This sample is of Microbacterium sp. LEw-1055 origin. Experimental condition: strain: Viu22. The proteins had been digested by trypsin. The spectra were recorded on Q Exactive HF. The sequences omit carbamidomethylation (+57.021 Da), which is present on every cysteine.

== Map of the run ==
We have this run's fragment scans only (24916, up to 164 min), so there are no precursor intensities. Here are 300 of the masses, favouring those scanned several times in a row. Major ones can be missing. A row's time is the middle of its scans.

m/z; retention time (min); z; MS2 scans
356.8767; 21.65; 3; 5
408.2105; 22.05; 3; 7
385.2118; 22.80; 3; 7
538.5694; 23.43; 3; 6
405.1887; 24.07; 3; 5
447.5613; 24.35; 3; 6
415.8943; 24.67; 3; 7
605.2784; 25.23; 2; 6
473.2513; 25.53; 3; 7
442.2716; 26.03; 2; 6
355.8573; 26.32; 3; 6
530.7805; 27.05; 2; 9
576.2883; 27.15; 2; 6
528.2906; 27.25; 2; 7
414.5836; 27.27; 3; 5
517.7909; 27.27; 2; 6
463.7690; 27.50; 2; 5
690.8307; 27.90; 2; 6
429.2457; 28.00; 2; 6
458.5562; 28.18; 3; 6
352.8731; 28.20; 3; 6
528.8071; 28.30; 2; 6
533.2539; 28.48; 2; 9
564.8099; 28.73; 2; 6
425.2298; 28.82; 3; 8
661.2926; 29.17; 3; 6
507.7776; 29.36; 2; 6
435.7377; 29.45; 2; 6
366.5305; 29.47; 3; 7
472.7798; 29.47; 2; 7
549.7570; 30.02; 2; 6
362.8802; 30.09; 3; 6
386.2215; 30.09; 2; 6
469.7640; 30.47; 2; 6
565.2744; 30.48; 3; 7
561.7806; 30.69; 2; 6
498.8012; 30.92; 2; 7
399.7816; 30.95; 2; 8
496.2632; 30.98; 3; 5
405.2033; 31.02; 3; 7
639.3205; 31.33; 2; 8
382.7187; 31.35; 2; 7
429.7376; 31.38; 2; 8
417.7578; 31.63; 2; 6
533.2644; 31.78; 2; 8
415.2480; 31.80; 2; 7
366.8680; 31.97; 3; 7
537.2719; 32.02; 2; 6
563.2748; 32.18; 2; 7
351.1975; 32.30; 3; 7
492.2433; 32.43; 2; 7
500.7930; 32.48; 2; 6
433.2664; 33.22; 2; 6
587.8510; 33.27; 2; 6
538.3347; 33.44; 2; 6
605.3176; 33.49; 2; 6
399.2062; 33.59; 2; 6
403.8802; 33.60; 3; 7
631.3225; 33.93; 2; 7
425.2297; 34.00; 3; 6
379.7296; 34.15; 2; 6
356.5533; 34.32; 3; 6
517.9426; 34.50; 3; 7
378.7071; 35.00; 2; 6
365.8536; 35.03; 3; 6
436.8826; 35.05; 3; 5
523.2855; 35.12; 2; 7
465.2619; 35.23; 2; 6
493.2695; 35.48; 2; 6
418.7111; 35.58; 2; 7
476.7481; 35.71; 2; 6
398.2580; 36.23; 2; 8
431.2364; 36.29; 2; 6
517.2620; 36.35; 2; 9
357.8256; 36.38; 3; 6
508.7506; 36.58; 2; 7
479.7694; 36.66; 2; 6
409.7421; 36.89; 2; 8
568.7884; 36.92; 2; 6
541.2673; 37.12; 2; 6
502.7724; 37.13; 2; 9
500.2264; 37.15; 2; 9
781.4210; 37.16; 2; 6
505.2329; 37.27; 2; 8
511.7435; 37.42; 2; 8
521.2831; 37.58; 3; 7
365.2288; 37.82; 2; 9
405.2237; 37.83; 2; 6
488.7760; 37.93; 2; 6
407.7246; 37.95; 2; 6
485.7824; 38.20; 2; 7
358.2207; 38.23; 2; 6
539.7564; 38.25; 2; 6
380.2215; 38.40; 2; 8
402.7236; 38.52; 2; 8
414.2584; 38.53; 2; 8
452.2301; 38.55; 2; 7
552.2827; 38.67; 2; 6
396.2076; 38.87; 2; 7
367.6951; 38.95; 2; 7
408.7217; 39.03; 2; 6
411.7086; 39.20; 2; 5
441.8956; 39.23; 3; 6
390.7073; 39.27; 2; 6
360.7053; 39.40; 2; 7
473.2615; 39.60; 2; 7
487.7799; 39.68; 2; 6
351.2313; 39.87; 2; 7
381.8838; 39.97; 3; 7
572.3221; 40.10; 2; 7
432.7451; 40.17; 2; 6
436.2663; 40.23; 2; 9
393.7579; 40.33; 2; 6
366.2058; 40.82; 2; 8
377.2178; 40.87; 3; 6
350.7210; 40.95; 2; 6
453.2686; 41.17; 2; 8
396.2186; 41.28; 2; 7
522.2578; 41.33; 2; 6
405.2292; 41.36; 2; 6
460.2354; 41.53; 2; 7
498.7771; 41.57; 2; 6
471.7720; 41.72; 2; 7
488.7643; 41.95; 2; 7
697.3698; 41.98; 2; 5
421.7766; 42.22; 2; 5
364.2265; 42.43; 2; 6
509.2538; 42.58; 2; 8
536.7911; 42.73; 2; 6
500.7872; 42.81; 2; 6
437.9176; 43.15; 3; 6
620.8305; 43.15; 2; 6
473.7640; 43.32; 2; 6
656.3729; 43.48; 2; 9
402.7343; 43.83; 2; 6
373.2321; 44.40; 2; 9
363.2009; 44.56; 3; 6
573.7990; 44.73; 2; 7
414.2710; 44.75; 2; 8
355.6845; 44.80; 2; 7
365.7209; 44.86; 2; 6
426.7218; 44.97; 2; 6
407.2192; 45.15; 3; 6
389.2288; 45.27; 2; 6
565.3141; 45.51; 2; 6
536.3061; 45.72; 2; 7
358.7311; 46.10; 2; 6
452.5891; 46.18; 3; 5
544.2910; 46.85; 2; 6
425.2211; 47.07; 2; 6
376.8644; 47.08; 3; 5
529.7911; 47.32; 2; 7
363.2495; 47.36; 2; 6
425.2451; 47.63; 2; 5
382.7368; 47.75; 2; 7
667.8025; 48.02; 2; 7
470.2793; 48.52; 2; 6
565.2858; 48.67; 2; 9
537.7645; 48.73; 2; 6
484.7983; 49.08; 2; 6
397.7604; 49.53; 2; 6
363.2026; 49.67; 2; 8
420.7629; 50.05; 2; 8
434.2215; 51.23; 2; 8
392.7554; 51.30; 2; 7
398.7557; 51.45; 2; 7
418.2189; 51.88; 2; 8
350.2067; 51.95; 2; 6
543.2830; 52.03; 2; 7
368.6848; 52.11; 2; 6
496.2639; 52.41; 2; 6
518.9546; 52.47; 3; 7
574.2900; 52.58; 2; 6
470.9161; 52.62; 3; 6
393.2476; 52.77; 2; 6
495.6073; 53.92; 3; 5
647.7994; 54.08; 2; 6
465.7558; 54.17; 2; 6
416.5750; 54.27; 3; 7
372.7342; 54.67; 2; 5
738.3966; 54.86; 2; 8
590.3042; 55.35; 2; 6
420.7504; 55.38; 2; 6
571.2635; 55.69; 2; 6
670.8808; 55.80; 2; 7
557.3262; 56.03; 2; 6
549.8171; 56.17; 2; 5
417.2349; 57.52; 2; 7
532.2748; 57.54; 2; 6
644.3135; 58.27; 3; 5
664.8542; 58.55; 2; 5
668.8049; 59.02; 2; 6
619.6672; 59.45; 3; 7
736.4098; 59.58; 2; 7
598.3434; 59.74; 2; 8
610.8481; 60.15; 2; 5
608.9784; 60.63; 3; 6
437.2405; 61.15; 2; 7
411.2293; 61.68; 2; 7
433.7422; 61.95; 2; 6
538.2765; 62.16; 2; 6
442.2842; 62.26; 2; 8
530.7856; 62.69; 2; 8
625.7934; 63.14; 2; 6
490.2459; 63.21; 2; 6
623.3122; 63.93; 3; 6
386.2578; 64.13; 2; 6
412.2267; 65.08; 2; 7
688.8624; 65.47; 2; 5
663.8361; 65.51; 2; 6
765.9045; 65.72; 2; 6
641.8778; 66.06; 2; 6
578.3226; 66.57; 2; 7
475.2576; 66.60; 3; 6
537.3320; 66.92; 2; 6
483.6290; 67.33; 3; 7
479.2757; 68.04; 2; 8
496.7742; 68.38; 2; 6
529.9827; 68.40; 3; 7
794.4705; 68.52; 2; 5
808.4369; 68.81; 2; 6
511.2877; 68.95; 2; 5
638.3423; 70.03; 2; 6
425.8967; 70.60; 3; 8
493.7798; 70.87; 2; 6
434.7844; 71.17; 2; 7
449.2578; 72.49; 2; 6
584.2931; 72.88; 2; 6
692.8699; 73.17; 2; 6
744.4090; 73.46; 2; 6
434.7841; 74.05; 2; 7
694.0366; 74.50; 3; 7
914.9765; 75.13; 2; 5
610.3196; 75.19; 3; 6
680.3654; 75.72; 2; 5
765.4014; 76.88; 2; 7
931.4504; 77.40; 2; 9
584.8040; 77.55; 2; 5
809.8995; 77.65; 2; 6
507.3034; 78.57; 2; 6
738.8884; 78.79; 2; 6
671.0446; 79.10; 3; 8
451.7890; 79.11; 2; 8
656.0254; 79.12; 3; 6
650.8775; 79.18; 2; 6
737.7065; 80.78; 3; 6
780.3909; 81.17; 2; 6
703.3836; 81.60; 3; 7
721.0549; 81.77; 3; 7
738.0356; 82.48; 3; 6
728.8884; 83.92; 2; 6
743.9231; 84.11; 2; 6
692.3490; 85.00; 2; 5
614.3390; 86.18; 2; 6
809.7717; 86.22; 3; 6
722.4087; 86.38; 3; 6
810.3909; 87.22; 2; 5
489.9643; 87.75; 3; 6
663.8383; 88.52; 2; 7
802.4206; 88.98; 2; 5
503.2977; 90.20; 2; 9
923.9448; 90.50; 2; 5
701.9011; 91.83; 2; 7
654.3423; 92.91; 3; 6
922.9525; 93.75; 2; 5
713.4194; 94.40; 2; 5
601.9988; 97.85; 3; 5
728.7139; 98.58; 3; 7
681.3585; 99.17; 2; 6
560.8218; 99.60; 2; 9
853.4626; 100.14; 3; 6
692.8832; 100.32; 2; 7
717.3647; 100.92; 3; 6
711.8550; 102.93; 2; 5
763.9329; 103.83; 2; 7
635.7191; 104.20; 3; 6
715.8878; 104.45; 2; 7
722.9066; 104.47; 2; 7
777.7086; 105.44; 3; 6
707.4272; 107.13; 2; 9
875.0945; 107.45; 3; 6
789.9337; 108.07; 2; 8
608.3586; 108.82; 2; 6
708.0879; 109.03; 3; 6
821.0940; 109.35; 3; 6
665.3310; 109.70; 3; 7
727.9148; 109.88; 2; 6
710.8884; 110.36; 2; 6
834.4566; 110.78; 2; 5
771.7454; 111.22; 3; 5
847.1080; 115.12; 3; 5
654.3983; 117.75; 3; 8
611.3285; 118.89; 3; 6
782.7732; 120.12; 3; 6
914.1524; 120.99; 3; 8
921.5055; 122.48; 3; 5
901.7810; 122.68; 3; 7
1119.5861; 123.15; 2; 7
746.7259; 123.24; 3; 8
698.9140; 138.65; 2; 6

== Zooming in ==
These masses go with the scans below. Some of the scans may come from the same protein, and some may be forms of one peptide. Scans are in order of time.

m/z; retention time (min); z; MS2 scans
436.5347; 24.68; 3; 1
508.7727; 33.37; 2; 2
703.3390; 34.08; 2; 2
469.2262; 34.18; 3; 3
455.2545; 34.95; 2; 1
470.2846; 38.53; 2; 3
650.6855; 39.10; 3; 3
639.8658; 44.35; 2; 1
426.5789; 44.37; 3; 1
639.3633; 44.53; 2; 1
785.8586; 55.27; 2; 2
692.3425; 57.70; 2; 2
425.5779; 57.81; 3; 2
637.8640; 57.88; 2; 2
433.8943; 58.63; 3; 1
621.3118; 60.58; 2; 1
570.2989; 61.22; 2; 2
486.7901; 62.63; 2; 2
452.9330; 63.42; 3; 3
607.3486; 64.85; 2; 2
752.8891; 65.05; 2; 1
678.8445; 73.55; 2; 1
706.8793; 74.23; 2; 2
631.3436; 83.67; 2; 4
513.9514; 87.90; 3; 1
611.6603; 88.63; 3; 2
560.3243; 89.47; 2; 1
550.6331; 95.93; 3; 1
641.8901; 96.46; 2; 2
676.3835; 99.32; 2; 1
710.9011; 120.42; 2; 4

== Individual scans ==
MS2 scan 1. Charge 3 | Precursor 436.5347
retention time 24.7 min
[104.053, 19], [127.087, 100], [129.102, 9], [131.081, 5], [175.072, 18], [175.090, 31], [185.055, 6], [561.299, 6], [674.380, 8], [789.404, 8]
Leading candidate: AMDSNDLEREK, 90%
Source protein: Translational GTPase TypA (typA, A0ACD4B2Q7, Microbacterium maritypicum)
Explained peaks: y4 at 561.299 | y5 at 674.380 | y6 at 789.404 | y1-H2O at 129.102 | a2 at 175.090 | imm(M) at 104.053

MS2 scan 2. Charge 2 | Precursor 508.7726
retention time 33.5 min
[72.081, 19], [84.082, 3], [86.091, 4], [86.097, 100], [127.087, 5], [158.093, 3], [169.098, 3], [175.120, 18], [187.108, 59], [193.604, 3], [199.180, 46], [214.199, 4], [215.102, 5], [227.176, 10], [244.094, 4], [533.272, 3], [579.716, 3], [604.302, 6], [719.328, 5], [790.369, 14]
Leading candidate: LIADASAAER, 99%
Explained peaks: y1 at 175.120 | y5 at 533.272 | y6 at 604.302 | y7 at 719.328 | y8 at 790.369 | b2 at 227.176 | y1-NH3 at 158.093 | a2 at 199.180 | imm(L/I) at 86.097

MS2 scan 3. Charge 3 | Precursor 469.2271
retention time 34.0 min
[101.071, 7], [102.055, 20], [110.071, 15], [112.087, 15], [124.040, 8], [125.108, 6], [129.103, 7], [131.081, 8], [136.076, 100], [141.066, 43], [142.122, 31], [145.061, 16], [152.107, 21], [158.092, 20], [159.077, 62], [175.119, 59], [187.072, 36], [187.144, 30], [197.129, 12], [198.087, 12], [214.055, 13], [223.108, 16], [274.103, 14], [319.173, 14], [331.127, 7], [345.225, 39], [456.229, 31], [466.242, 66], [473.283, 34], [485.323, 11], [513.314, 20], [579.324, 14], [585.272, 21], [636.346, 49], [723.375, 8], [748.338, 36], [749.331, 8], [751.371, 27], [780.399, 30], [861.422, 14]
Leading candidate: LTGSADLYEHSGR, 90% or ITGSADLYEHSGR, 10%
Source protein: Glycogen operon protein GlgX homolog (glgX_1, A0A4Y3QN28, Microbacterium testaceum)
Explained peaks for the first candidate: y1 at 175.119 | y3 at 319.173 | y4 at 456.229 | y5 at 585.272 | y6 at 748.338 | y7 at 861.422 | y1-NH3 at 158.092 | b2-H2O at 197.129 | a2 at 187.144 | internal SAD at 274.103 | internal GSAD at 331.127 | imm(E) at 102.055 | imm(H) at 110.071 | imm(R-NH3) at 112.087 | imm(Y) at 136.076
Probable second peptide in the scan: RKVEIGSYQGIR (3+, m/z 469.27): y3 at 345.225 | y4 at 473.283 | b4 at 513.314 | y5 at 636.346 | y6 at 723.375 | y7 at 780.399

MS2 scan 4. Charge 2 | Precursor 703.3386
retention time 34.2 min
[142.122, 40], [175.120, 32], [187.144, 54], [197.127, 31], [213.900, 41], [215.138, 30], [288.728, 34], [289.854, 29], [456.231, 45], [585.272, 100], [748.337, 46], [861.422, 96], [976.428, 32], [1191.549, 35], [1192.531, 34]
The same neutral mass as scan 3, at another charge and at about the same time. Shared peaks include that scan's y1, y4, y5, y6 and y7.
Leading candidate: LTGSADLYEHSGR, 90% or ITGSADLYEHSGR, 10%
Source protein: Glycogen operon protein GlgX homolog (glgX_1, A0A4Y3QN28, Microbacterium testaceum)
Explained peaks for the first candidate: y1 at 175.120 | y4 at 456.231 | y5 at 585.272 | y6 at 748.337 | y7 at 861.422 | y11 at 1191.549 | b2 at 215.138 | b2-H2O at 197.127 | a2 at 187.144

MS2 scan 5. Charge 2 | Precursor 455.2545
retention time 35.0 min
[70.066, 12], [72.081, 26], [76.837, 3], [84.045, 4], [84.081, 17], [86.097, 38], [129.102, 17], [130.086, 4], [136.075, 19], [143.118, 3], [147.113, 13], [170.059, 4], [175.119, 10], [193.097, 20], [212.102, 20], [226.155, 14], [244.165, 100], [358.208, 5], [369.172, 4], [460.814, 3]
Leading candidate: no reliable match

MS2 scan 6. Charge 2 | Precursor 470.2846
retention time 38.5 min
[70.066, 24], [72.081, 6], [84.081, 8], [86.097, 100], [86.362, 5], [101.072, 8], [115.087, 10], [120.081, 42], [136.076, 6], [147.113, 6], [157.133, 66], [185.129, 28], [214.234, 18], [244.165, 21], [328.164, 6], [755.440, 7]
Leading candidate: ALAQQLAPK, 90%
Explained peaks: y1 at 147.113 | y2 at 244.165 | y7 at 755.440 | b2 at 185.129 | a2 at 157.133 | internal AQQ at 328.164 | imm(P) at 70.066 | imm(K-NH3) at 84.081 | imm(L/I) at 86.097 | imm(Q) at 101.072

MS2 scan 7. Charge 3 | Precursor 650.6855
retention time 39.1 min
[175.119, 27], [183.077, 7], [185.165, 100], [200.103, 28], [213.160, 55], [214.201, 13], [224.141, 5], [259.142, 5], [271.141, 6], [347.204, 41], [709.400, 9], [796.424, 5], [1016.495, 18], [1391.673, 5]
Leading candidate: VIAQATPPRPTTSPADATR, 90%
Explained peaks: y1 at 175.119 | y3 at 347.204 | y10 at 1016.495 | b2 at 213.160 | b14^2 at 709.400 | y2-NH3 at 259.142 | a2 at 185.165 | internal AQ at 200.103 | internal AQA at 271.141

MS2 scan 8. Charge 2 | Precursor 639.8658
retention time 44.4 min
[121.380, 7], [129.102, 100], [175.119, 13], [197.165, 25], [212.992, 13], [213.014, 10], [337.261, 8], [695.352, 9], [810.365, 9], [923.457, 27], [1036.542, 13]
Leading candidate: KIIIDTYGGAAR isolated at M+1, 90%
Explained peaks: y1 at 175.119 | y7 at 695.352 | y8 at 810.365 | y9 at 923.457 | y10 at 1036.542 | b3-H2O at 337.261

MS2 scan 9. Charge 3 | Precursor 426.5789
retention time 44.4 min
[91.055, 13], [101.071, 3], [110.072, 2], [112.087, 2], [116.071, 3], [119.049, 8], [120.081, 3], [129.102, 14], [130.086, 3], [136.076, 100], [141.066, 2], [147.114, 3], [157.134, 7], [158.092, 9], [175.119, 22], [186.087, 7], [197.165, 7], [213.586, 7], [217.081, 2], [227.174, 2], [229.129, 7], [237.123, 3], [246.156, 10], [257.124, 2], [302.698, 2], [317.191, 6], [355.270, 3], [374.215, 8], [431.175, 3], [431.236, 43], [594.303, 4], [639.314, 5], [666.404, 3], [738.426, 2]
Leading candidate: KIIIDTYGGAAR, 99%
Explained peaks: y1 at 175.119 | y2 at 246.156 | y3 at 317.191 | y4 at 374.215 | y5 at 431.236 | y6 at 594.303 | b3 at 355.270 | y1-NH3 at 158.092 | y2-NH3 at 229.129 | internal GGA at 186.087 | internal DT at 217.081 | internal II at 227.174 | internal GGAA at 257.124 | imm(R-NH3) at 112.087 | imm(Y) at 136.076

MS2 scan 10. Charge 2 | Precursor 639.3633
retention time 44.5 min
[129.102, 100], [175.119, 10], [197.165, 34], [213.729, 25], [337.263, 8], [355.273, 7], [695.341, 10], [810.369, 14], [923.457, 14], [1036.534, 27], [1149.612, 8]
Leading candidate: KIIIDTYGGAAR, 99%
Explained peaks: y1 at 175.119 | y7 at 695.341 | y8 at 810.369 | y9 at 923.457 | y10 at 1036.534 | y11 at 1149.612 | b3 at 355.273 | b3-H2O at 337.263

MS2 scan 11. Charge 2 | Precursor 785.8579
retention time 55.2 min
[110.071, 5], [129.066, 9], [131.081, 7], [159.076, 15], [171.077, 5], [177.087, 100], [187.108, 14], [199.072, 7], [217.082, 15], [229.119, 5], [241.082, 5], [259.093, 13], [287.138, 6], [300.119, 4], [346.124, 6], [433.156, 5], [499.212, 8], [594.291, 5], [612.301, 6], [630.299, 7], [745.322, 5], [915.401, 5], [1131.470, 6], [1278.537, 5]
Leading candidate: not identified

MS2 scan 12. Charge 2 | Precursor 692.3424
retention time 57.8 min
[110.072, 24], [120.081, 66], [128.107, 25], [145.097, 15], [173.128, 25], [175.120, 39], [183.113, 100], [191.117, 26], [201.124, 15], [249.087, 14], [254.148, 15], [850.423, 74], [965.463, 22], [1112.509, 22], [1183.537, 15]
Leading candidate: VTAFDGTTTLSDR, 90%
Explained peaks: y1 at 175.120 | y8 at 850.423 | y9 at 965.463 | y10 at 1112.509 | y11 at 1183.537 | b2 at 201.124 | b2-H2O at 183.113 | b3-H2O at 254.148 | a2 at 173.128 | imm(F) at 120.081

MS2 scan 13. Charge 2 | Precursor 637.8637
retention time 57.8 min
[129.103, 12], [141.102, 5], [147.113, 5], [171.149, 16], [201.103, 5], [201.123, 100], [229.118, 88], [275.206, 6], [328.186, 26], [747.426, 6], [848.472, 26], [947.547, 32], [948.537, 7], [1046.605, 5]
Leading candidate: DLVVTTLEEKK, 99%
Explained peaks: y1 at 147.113 | y2 at 275.206 | y6 at 747.426 | y7 at 848.472 | y8 at 947.547 | y9 at 1046.605 | b2 at 229.118 | b3 at 328.186 | y1-H2O at 129.103 | a2 at 201.123

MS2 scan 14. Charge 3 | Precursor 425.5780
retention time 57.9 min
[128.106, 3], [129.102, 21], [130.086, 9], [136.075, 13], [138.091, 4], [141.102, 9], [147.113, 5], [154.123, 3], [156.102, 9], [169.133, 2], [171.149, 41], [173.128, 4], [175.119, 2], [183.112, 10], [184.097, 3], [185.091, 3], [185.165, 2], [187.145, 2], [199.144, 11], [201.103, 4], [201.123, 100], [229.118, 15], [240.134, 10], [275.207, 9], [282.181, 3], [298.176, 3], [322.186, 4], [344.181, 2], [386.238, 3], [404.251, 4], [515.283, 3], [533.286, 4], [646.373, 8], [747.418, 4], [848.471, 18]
The same neutral mass as scan 13, in a different charge state and at about the same time. The peaks in common include scan 13's b2, y1, y2, y6 and y7.
Leading candidate: DLVVTTLEEKK, 99%
Explained peaks: y1 at 147.113 | y2 at 275.207 | y3 at 404.251 | y4 at 533.286 | y5 at 646.373 | y6 at 747.418 | y7 at 848.471 | b2 at 229.118 | y1-H2O at 129.102 | y1-NH3 at 130.086 | y3-H2O at 386.238 | y4-H2O at 515.283 | a2 at 201.123 | internal VV-CO at 171.149 | internal VV at 199.144 | internal TLE at 344.181

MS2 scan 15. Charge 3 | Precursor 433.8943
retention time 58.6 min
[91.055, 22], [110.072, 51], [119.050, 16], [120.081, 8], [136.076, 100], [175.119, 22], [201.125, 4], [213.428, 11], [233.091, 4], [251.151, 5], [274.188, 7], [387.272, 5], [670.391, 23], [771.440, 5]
Leading candidate: YDLHTPGELVR, 99%
Explained peaks: y1 at 175.119 | y2 at 274.188 | y3 at 387.272 | y6 at 670.391 | y7 at 771.440 | internal LH at 251.151 | imm(H) at 110.072 | imm(Y) at 136.076

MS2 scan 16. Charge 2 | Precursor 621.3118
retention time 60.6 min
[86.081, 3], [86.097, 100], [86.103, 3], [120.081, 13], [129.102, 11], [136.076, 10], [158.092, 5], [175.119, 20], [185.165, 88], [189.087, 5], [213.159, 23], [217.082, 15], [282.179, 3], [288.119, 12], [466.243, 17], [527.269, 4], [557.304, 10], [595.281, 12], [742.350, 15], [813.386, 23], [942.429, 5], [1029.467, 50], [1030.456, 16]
Leading candidate: LVSEAFEAGYR, 99%
Explained peaks: y1 at 175.119 | y4 at 466.243 | y5 at 595.281 | y6 at 742.350 | y7 at 813.386 | y8 at 942.429 | y9 at 1029.467 | b2 at 213.159 | y1-NH3 at 158.092 | b3-H2O at 282.179 | a2 at 185.165 | internal SE-CO at 189.087 | internal SE at 217.082 | internal SEA at 288.119 | imm(L/I) at 86.097 | imm(F) at 120.081 | imm(Y) at 136.076

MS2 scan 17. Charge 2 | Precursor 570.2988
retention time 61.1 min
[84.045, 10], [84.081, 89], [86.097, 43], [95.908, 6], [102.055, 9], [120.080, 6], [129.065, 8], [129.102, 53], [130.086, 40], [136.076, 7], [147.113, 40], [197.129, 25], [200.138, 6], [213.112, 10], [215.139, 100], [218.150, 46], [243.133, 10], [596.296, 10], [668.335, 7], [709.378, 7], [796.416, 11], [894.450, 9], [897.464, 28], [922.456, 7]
Leading candidate: ELTSLGLGEAK with a sodium ion in place of a proton (+21.982 Da) (unlocalised), 90%
Source protein: Large ribosomal subunit protein bL12 (rplL, A0A2T7WX13, Microbacterium testaceum)
Explained peaks: y1 at 147.113 | y2 at 218.150 | y6 at 596.296 | y7 at 709.378 | y8 at 796.416 | y9 at 897.464 | b2 at 243.133 | b9 at 922.456 | y1-H2O at 129.102 | y1-NH3 at 130.086 | y2-H2O at 200.138 | a1 at 102.055 | a2 at 215.139 | a9 at 894.450 | imm(E-H2O) at 84.045 | imm(K-NH3) at 84.081 | imm(L/I) at 86.097

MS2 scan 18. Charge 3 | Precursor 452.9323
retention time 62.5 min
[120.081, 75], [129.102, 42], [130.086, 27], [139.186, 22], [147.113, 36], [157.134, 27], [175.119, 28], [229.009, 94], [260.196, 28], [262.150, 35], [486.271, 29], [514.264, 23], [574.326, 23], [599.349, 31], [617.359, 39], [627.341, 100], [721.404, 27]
Leading candidate: LDRELIGNVSLK, 70% or LDRELIGNVSIK, 20%
Source protein: a variant or close relative of Translational GTPase TypA (typA, A0ACD4B2Q7, Microbacterium maritypicum)
Explained peaks for the first candidate: y1 at 147.113 | y2 at 260.196 | y6 at 617.359 | b4 at 514.264 | b5 at 627.341 | y1-H2O at 129.102 | y1-NH3 at 130.086 | y6-H2O at 599.349

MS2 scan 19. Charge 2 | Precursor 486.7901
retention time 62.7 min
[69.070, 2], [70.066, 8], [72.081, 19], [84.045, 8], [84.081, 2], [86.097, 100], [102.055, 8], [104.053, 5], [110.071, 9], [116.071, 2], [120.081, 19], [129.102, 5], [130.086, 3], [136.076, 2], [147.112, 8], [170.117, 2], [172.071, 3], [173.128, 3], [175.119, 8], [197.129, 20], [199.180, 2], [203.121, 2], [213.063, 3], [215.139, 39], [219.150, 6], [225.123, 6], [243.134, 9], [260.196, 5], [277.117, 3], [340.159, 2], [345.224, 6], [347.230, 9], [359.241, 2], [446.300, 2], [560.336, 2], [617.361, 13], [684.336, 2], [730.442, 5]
Leading candidate: ELIGNVSLK, 75% or ELIGNVSIK, 20%
Source protein: Translational GTPase TypA (typA, A0ACD4B2Q7, Microbacterium maritypicum)
Explained peaks for the first candidate: y1 at 147.112 | y2 at 260.196 | y3 at 347.230 | y4 at 446.300 | y5 at 560.336 | y6 at 617.361 | y7 at 730.442 | b2 at 243.134 | y1-H2O at 129.102 | y1-NH3 at 130.086 | b2-H2O at 225.123 | a1 at 102.055 | a2 at 215.139 | internal GN at 172.071 | imm(V) at 72.081 | imm(E-H2O) at 84.045 | imm(K-NH3) at 84.081 | imm(L/I) at 86.097

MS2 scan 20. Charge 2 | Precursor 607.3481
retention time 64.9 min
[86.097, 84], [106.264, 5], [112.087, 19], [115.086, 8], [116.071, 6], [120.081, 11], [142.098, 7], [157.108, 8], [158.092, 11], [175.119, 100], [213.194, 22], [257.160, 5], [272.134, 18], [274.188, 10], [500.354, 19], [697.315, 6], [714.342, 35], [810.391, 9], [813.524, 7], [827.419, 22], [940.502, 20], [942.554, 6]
Leading candidate: RDELAEIIVR, 99%
Explained peaks: y1 at 175.119 | y2 at 274.188 | y4 at 500.354 | y7 at 813.524 | y8 at 942.554 | b2 at 272.134 | b6 at 714.342 | b7 at 827.419 | b8 at 940.502 | y1-H2O at 157.108 | y1-NH3 at 158.092 | y2-NH3 at 257.160 | b6-NH3 at 697.315 | b7-NH3 at 810.391 | imm(L/I) at 86.097 | imm(R-NH3) at 112.087

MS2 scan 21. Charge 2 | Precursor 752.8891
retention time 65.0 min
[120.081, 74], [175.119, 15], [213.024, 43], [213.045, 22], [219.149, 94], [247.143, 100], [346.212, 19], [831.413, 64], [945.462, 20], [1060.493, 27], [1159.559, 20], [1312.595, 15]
Leading candidate: VFVVDNPTTVEER, 99%
Explained peaks: y1 at 175.119 | y7 at 831.413 | y8 at 945.462 | y9 at 1060.493 | y10 at 1159.559 | b2 at 247.143 | b3 at 346.212 | a2 at 219.149 | imm(F) at 120.081

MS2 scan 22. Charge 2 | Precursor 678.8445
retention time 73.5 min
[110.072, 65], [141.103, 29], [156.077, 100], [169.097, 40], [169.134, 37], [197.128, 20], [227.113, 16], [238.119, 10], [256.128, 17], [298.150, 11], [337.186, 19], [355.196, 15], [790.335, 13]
Leading candidate: VPASVIEAYEAAH, 99%
Explained peaks: y1 at 156.077 | y2 at 227.113 | y3 at 298.150 | y7 at 790.335 | b2 at 197.128 | b4 at 355.196 | b4-H2O at 337.186 | a2 at 169.134 | internal PA-CO at 141.103 | internal PA at 169.097 | internal PAS-H2O at 238.119 | internal PAS at 256.128 | imm(H) at 110.072

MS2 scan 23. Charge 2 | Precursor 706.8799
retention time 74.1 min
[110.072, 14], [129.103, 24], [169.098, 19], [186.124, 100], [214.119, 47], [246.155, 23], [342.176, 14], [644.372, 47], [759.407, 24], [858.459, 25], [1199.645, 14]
Leading candidate: NVGANVVDGIVEAR, 90%
Explained peaks: y2 at 246.155 | y6 at 644.372 | y7 at 759.407 | y8 at 858.459 | y12 at 1199.645 | b2 at 214.119 | b4 at 342.176 | a2 at 186.124

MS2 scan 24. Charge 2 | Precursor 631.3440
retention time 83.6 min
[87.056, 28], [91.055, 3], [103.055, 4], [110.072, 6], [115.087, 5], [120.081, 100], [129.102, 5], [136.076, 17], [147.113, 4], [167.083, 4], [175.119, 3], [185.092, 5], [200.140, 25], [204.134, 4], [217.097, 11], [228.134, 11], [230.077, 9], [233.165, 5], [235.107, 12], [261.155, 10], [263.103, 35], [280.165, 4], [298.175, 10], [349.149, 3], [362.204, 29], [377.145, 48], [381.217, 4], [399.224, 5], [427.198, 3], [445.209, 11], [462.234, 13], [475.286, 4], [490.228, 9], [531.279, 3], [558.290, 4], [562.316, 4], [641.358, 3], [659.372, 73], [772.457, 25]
Leading candidate: FDNIIPSITGGK, 99%
Explained peaks: y1 at 147.113 | y2 at 204.134 | y3 at 261.155 | y4 at 362.204 | y5 at 475.286 | y6 at 562.316 | y7 at 659.372 | y8 at 772.457 | b2 at 263.103 | b3 at 377.145 | b4 at 490.228 | y1-H2O at 129.102 | y7-H2O at 641.358 | a2 at 235.107 | a3 at 349.149 | a4 at 462.234 | internal PS-H2O at 167.083 | internal PS at 185.092 | internal NI-CO at 200.140 | internal NI at 228.134 | internal DN at 230.077 | internal IPS-H2O at 280.165 | internal IPS at 298.175 | internal PSIT at 399.224 | imm(N) at 87.056 | imm(F) at 120.081

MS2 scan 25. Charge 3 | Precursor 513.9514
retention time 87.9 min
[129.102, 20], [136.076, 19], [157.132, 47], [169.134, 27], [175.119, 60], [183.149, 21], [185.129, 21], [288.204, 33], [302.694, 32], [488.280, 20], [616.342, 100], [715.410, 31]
Leading candidate: ALEDLSPVVGAAEIR, 90%
Explained peaks: y1 at 175.119 | y2 at 288.204 | y4 at 488.280 | y6 at 616.342 | y7 at 715.410 | b2 at 185.129 | a2 at 157.132

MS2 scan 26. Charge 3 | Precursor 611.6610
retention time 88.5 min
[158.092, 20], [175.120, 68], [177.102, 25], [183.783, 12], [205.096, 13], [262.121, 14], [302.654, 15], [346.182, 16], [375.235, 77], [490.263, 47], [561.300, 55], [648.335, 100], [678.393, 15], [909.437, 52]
Leading candidate: IGAIHSVVFGGFSADSLR, 90%
Explained peaks: y1 at 175.120 | y3 at 375.235 | y4 at 490.263 | y5 at 561.300 | y6 at 648.335 | y9 at 909.437 | b7 at 678.393 | y1-NH3 at 158.092 | internal FG-CO at 177.102 | internal FG at 205.096 | internal FGG at 262.121

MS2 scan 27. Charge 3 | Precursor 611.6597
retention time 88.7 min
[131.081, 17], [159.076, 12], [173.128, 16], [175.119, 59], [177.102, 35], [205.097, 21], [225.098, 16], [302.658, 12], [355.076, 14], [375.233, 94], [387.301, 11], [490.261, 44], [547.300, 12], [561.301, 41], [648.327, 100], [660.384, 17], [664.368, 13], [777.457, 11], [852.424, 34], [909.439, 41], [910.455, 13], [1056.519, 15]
The same precursor as scan 26 and at about the same time. The peaks in common include that scan's y1, y3, y4, y5, y6 and y9.
Leading candidate: IGAIHSVVFGGFSADSLR, 90%
Explained peaks: y1 at 175.119 | y3 at 375.233 | y4 at 490.261 | y5 at 561.301 | y6 at 648.327 | y8 at 852.424 | y9 at 909.439 | y10 at 1056.519 | b8 at 777.457 | b7-H2O at 660.384 | internal SA-CO at 131.081 | internal SA at 159.076 | internal FG-CO at 177.102 | internal FG at 205.097 | internal HS at 225.098

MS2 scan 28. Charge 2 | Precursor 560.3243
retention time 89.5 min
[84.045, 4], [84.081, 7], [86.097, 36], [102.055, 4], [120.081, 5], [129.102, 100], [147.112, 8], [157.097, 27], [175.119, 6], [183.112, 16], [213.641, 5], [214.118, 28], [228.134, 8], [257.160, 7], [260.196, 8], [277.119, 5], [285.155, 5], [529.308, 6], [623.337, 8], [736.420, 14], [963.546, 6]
Leading candidate: GVGAVLSFELK, 99%
Source protein: O-succinylhomoserine sulfhydrylase (MTE01_04100, A0A4Y3QH44, Microbacterium testaceum)
Explained peaks: y1 at 147.112 | y2 at 260.196 | y5 at 623.337 | y6 at 736.420 | y9 at 963.546 | b2 at 157.097 | b3 at 214.118 | b4 at 285.155 | a2 at 129.102 | a4 at 257.160 | internal VGA at 228.134 | internal FE at 277.119 | imm(E-H2O) at 84.045 | imm(K-NH3) at 84.081 | imm(L/I) at 86.097 | imm(E) at 102.055 | imm(F) at 120.081

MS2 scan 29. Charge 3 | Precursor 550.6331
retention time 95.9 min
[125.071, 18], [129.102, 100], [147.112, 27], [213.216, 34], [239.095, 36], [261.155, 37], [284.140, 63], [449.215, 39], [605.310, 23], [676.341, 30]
Leading candidate: IPWVHLDIAGVGMNK, 90%
Source protein: Probable cytosol aminopeptidase (RSA3_13145, A0A147F5B3, Microbacterium testaceum)
Explained peaks: y1 at 147.112 | y2 at 261.155 | y4 at 449.215 | y6 at 605.310 | y7 at 676.341 | y1-H2O at 129.102

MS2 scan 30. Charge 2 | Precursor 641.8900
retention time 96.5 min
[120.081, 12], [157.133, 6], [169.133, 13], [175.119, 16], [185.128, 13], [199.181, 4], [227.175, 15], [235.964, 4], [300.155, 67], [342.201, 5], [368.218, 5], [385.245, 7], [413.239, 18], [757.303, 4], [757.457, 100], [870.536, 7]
Leading candidate: LADLLPVATLTR, 90%
Explained peaks: y1 at 175.119 | y7 at 757.457 | y8 at 870.536 | b2 at 185.128 | b3 at 300.155 | b4 at 413.239 | a2 at 157.133 | a4 at 385.245 | internal LL-CO at 199.181 | internal LL at 227.175 | internal DLL at 342.201

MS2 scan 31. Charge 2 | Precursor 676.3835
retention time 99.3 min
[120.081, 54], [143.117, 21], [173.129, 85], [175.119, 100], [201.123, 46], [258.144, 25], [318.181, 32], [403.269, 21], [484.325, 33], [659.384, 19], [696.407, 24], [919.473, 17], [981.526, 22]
Leading candidate: SLGLGDLPDVPLR, 99%
Explained peaks: y1 at 175.119 | y4 at 484.325 | y6 at 696.407 | y9 at 981.526 | b2 at 201.123 | b3 at 258.144 | a2 at 173.129

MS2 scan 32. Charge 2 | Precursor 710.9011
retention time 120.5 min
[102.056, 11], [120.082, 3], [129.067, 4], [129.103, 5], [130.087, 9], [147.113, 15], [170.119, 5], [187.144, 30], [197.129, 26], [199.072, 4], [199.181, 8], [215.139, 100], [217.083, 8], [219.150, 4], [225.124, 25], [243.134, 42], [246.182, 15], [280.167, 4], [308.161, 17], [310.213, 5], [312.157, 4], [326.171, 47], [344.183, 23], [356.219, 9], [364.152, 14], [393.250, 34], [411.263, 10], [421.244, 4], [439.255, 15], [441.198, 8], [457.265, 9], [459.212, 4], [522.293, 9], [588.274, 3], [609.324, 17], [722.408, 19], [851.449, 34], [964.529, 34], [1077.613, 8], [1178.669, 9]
Leading candidate: ELTLIELSEFVK, 99%
Source protein: Large ribosomal subunit protein bL12 (rplL, A0A2T7WX13, Microbacterium testaceum)
Explained peaks: y1 at 147.113 | y2 at 246.182 | y3 at 393.250 | y4 at 522.293 | y5 at 609.324 | y6 at 722.408 | y7 at 851.449 | y8 at 964.529 | y9 at 1077.613 | y10 at 1178.669 | b2 at 243.134 | b3 at 344.183 | b4 at 457.265 | y1-H2O at 129.103 | y1-NH3 at 130.087 | b2-H2O at 225.124 | b3-H2O at 326.171 | b4-H2O at 439.255 | a1 at 102.056 | a2 at 215.139 | internal SE-H2O at 199.072 | internal SE at 217.083 | internal LIE at 356.219 | internal SEF at 364.152 | internal ELSE at 459.212 | imm(F) at 120.082

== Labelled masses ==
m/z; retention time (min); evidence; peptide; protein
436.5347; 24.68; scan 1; AMDSNDLEREK; typA
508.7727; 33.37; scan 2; LIADASAAER; -
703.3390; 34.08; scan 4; LTGSADLYEHSGR; Glycogen operon protein GlgX homolog (A0A4Y3QN28)
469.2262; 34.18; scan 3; LTGSADLYEHSGR; Glycogen operon protein GlgX homolog (A0A4Y3QN28)
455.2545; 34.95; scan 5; no label; -
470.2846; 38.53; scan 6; ALAQQLAPK; -
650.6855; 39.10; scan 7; VIAQATPPRPTTSPADATR; -
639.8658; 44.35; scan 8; KIIIDTYGGAAR isolated at M+1; -
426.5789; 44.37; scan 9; KIIIDTYGGAAR; -
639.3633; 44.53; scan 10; KIIIDTYGGAAR; -
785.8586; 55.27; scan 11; no label; -
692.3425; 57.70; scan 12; VTAFDGTTTLSDR; -
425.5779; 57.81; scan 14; DLVVTTLEEKK; -
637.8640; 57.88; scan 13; DLVVTTLEEKK; -
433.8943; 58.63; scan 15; YDLHTPGELVR; -
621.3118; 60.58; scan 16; LVSEAFEAGYR; -
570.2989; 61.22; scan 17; ELTSLGLGEAK + a sodium ion in place of a proton (+21.982 Da) (site open); rplL
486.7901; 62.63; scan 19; ELIGNVSLK (I or L uncertain); typA
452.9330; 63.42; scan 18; LDRELIGNVSLK (I or L uncertain); a variant or close relative of typA
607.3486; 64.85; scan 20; RDELAEIIVR; -
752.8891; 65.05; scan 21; VFVVDNPTTVEER; -
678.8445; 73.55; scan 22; VPASVIEAYEAAH; -
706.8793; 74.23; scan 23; NVGANVVDGIVEAR; -
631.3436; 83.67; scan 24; FDNIIPSITGGK; -
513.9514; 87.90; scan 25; ALEDLSPVVGAAEIR; -
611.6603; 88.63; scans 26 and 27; IGAIHSVVFGGFSADSLR; -
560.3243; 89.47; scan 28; GVGAVLSFELK; O-succinylhomoserine sulfhydrylase (A0A4Y3QH44)
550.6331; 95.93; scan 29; IPWVHLDIAGVGMNK; Probable cytosol aminopeptidase (A0A147F5B3)
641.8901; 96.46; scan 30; LADLLPVATLTR; -
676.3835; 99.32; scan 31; SLGLGDLPDVPLR; -
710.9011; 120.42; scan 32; ELTLIELSEFVK; rplL

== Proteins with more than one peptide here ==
- Scans 1, 18 and 19: 3 peptides of Translational GTPase TypA (typA, A0ACD4B2Q7, Microbacterium maritypicum) or of its close relatives.
- Scans 17 and 32: 2 peptides of Large ribosomal subunit protein bL12 (rplL, A0A2T7WX13, Microbacterium testaceum). These scans cover residues 15-26 and 82-92 of its 128 residues.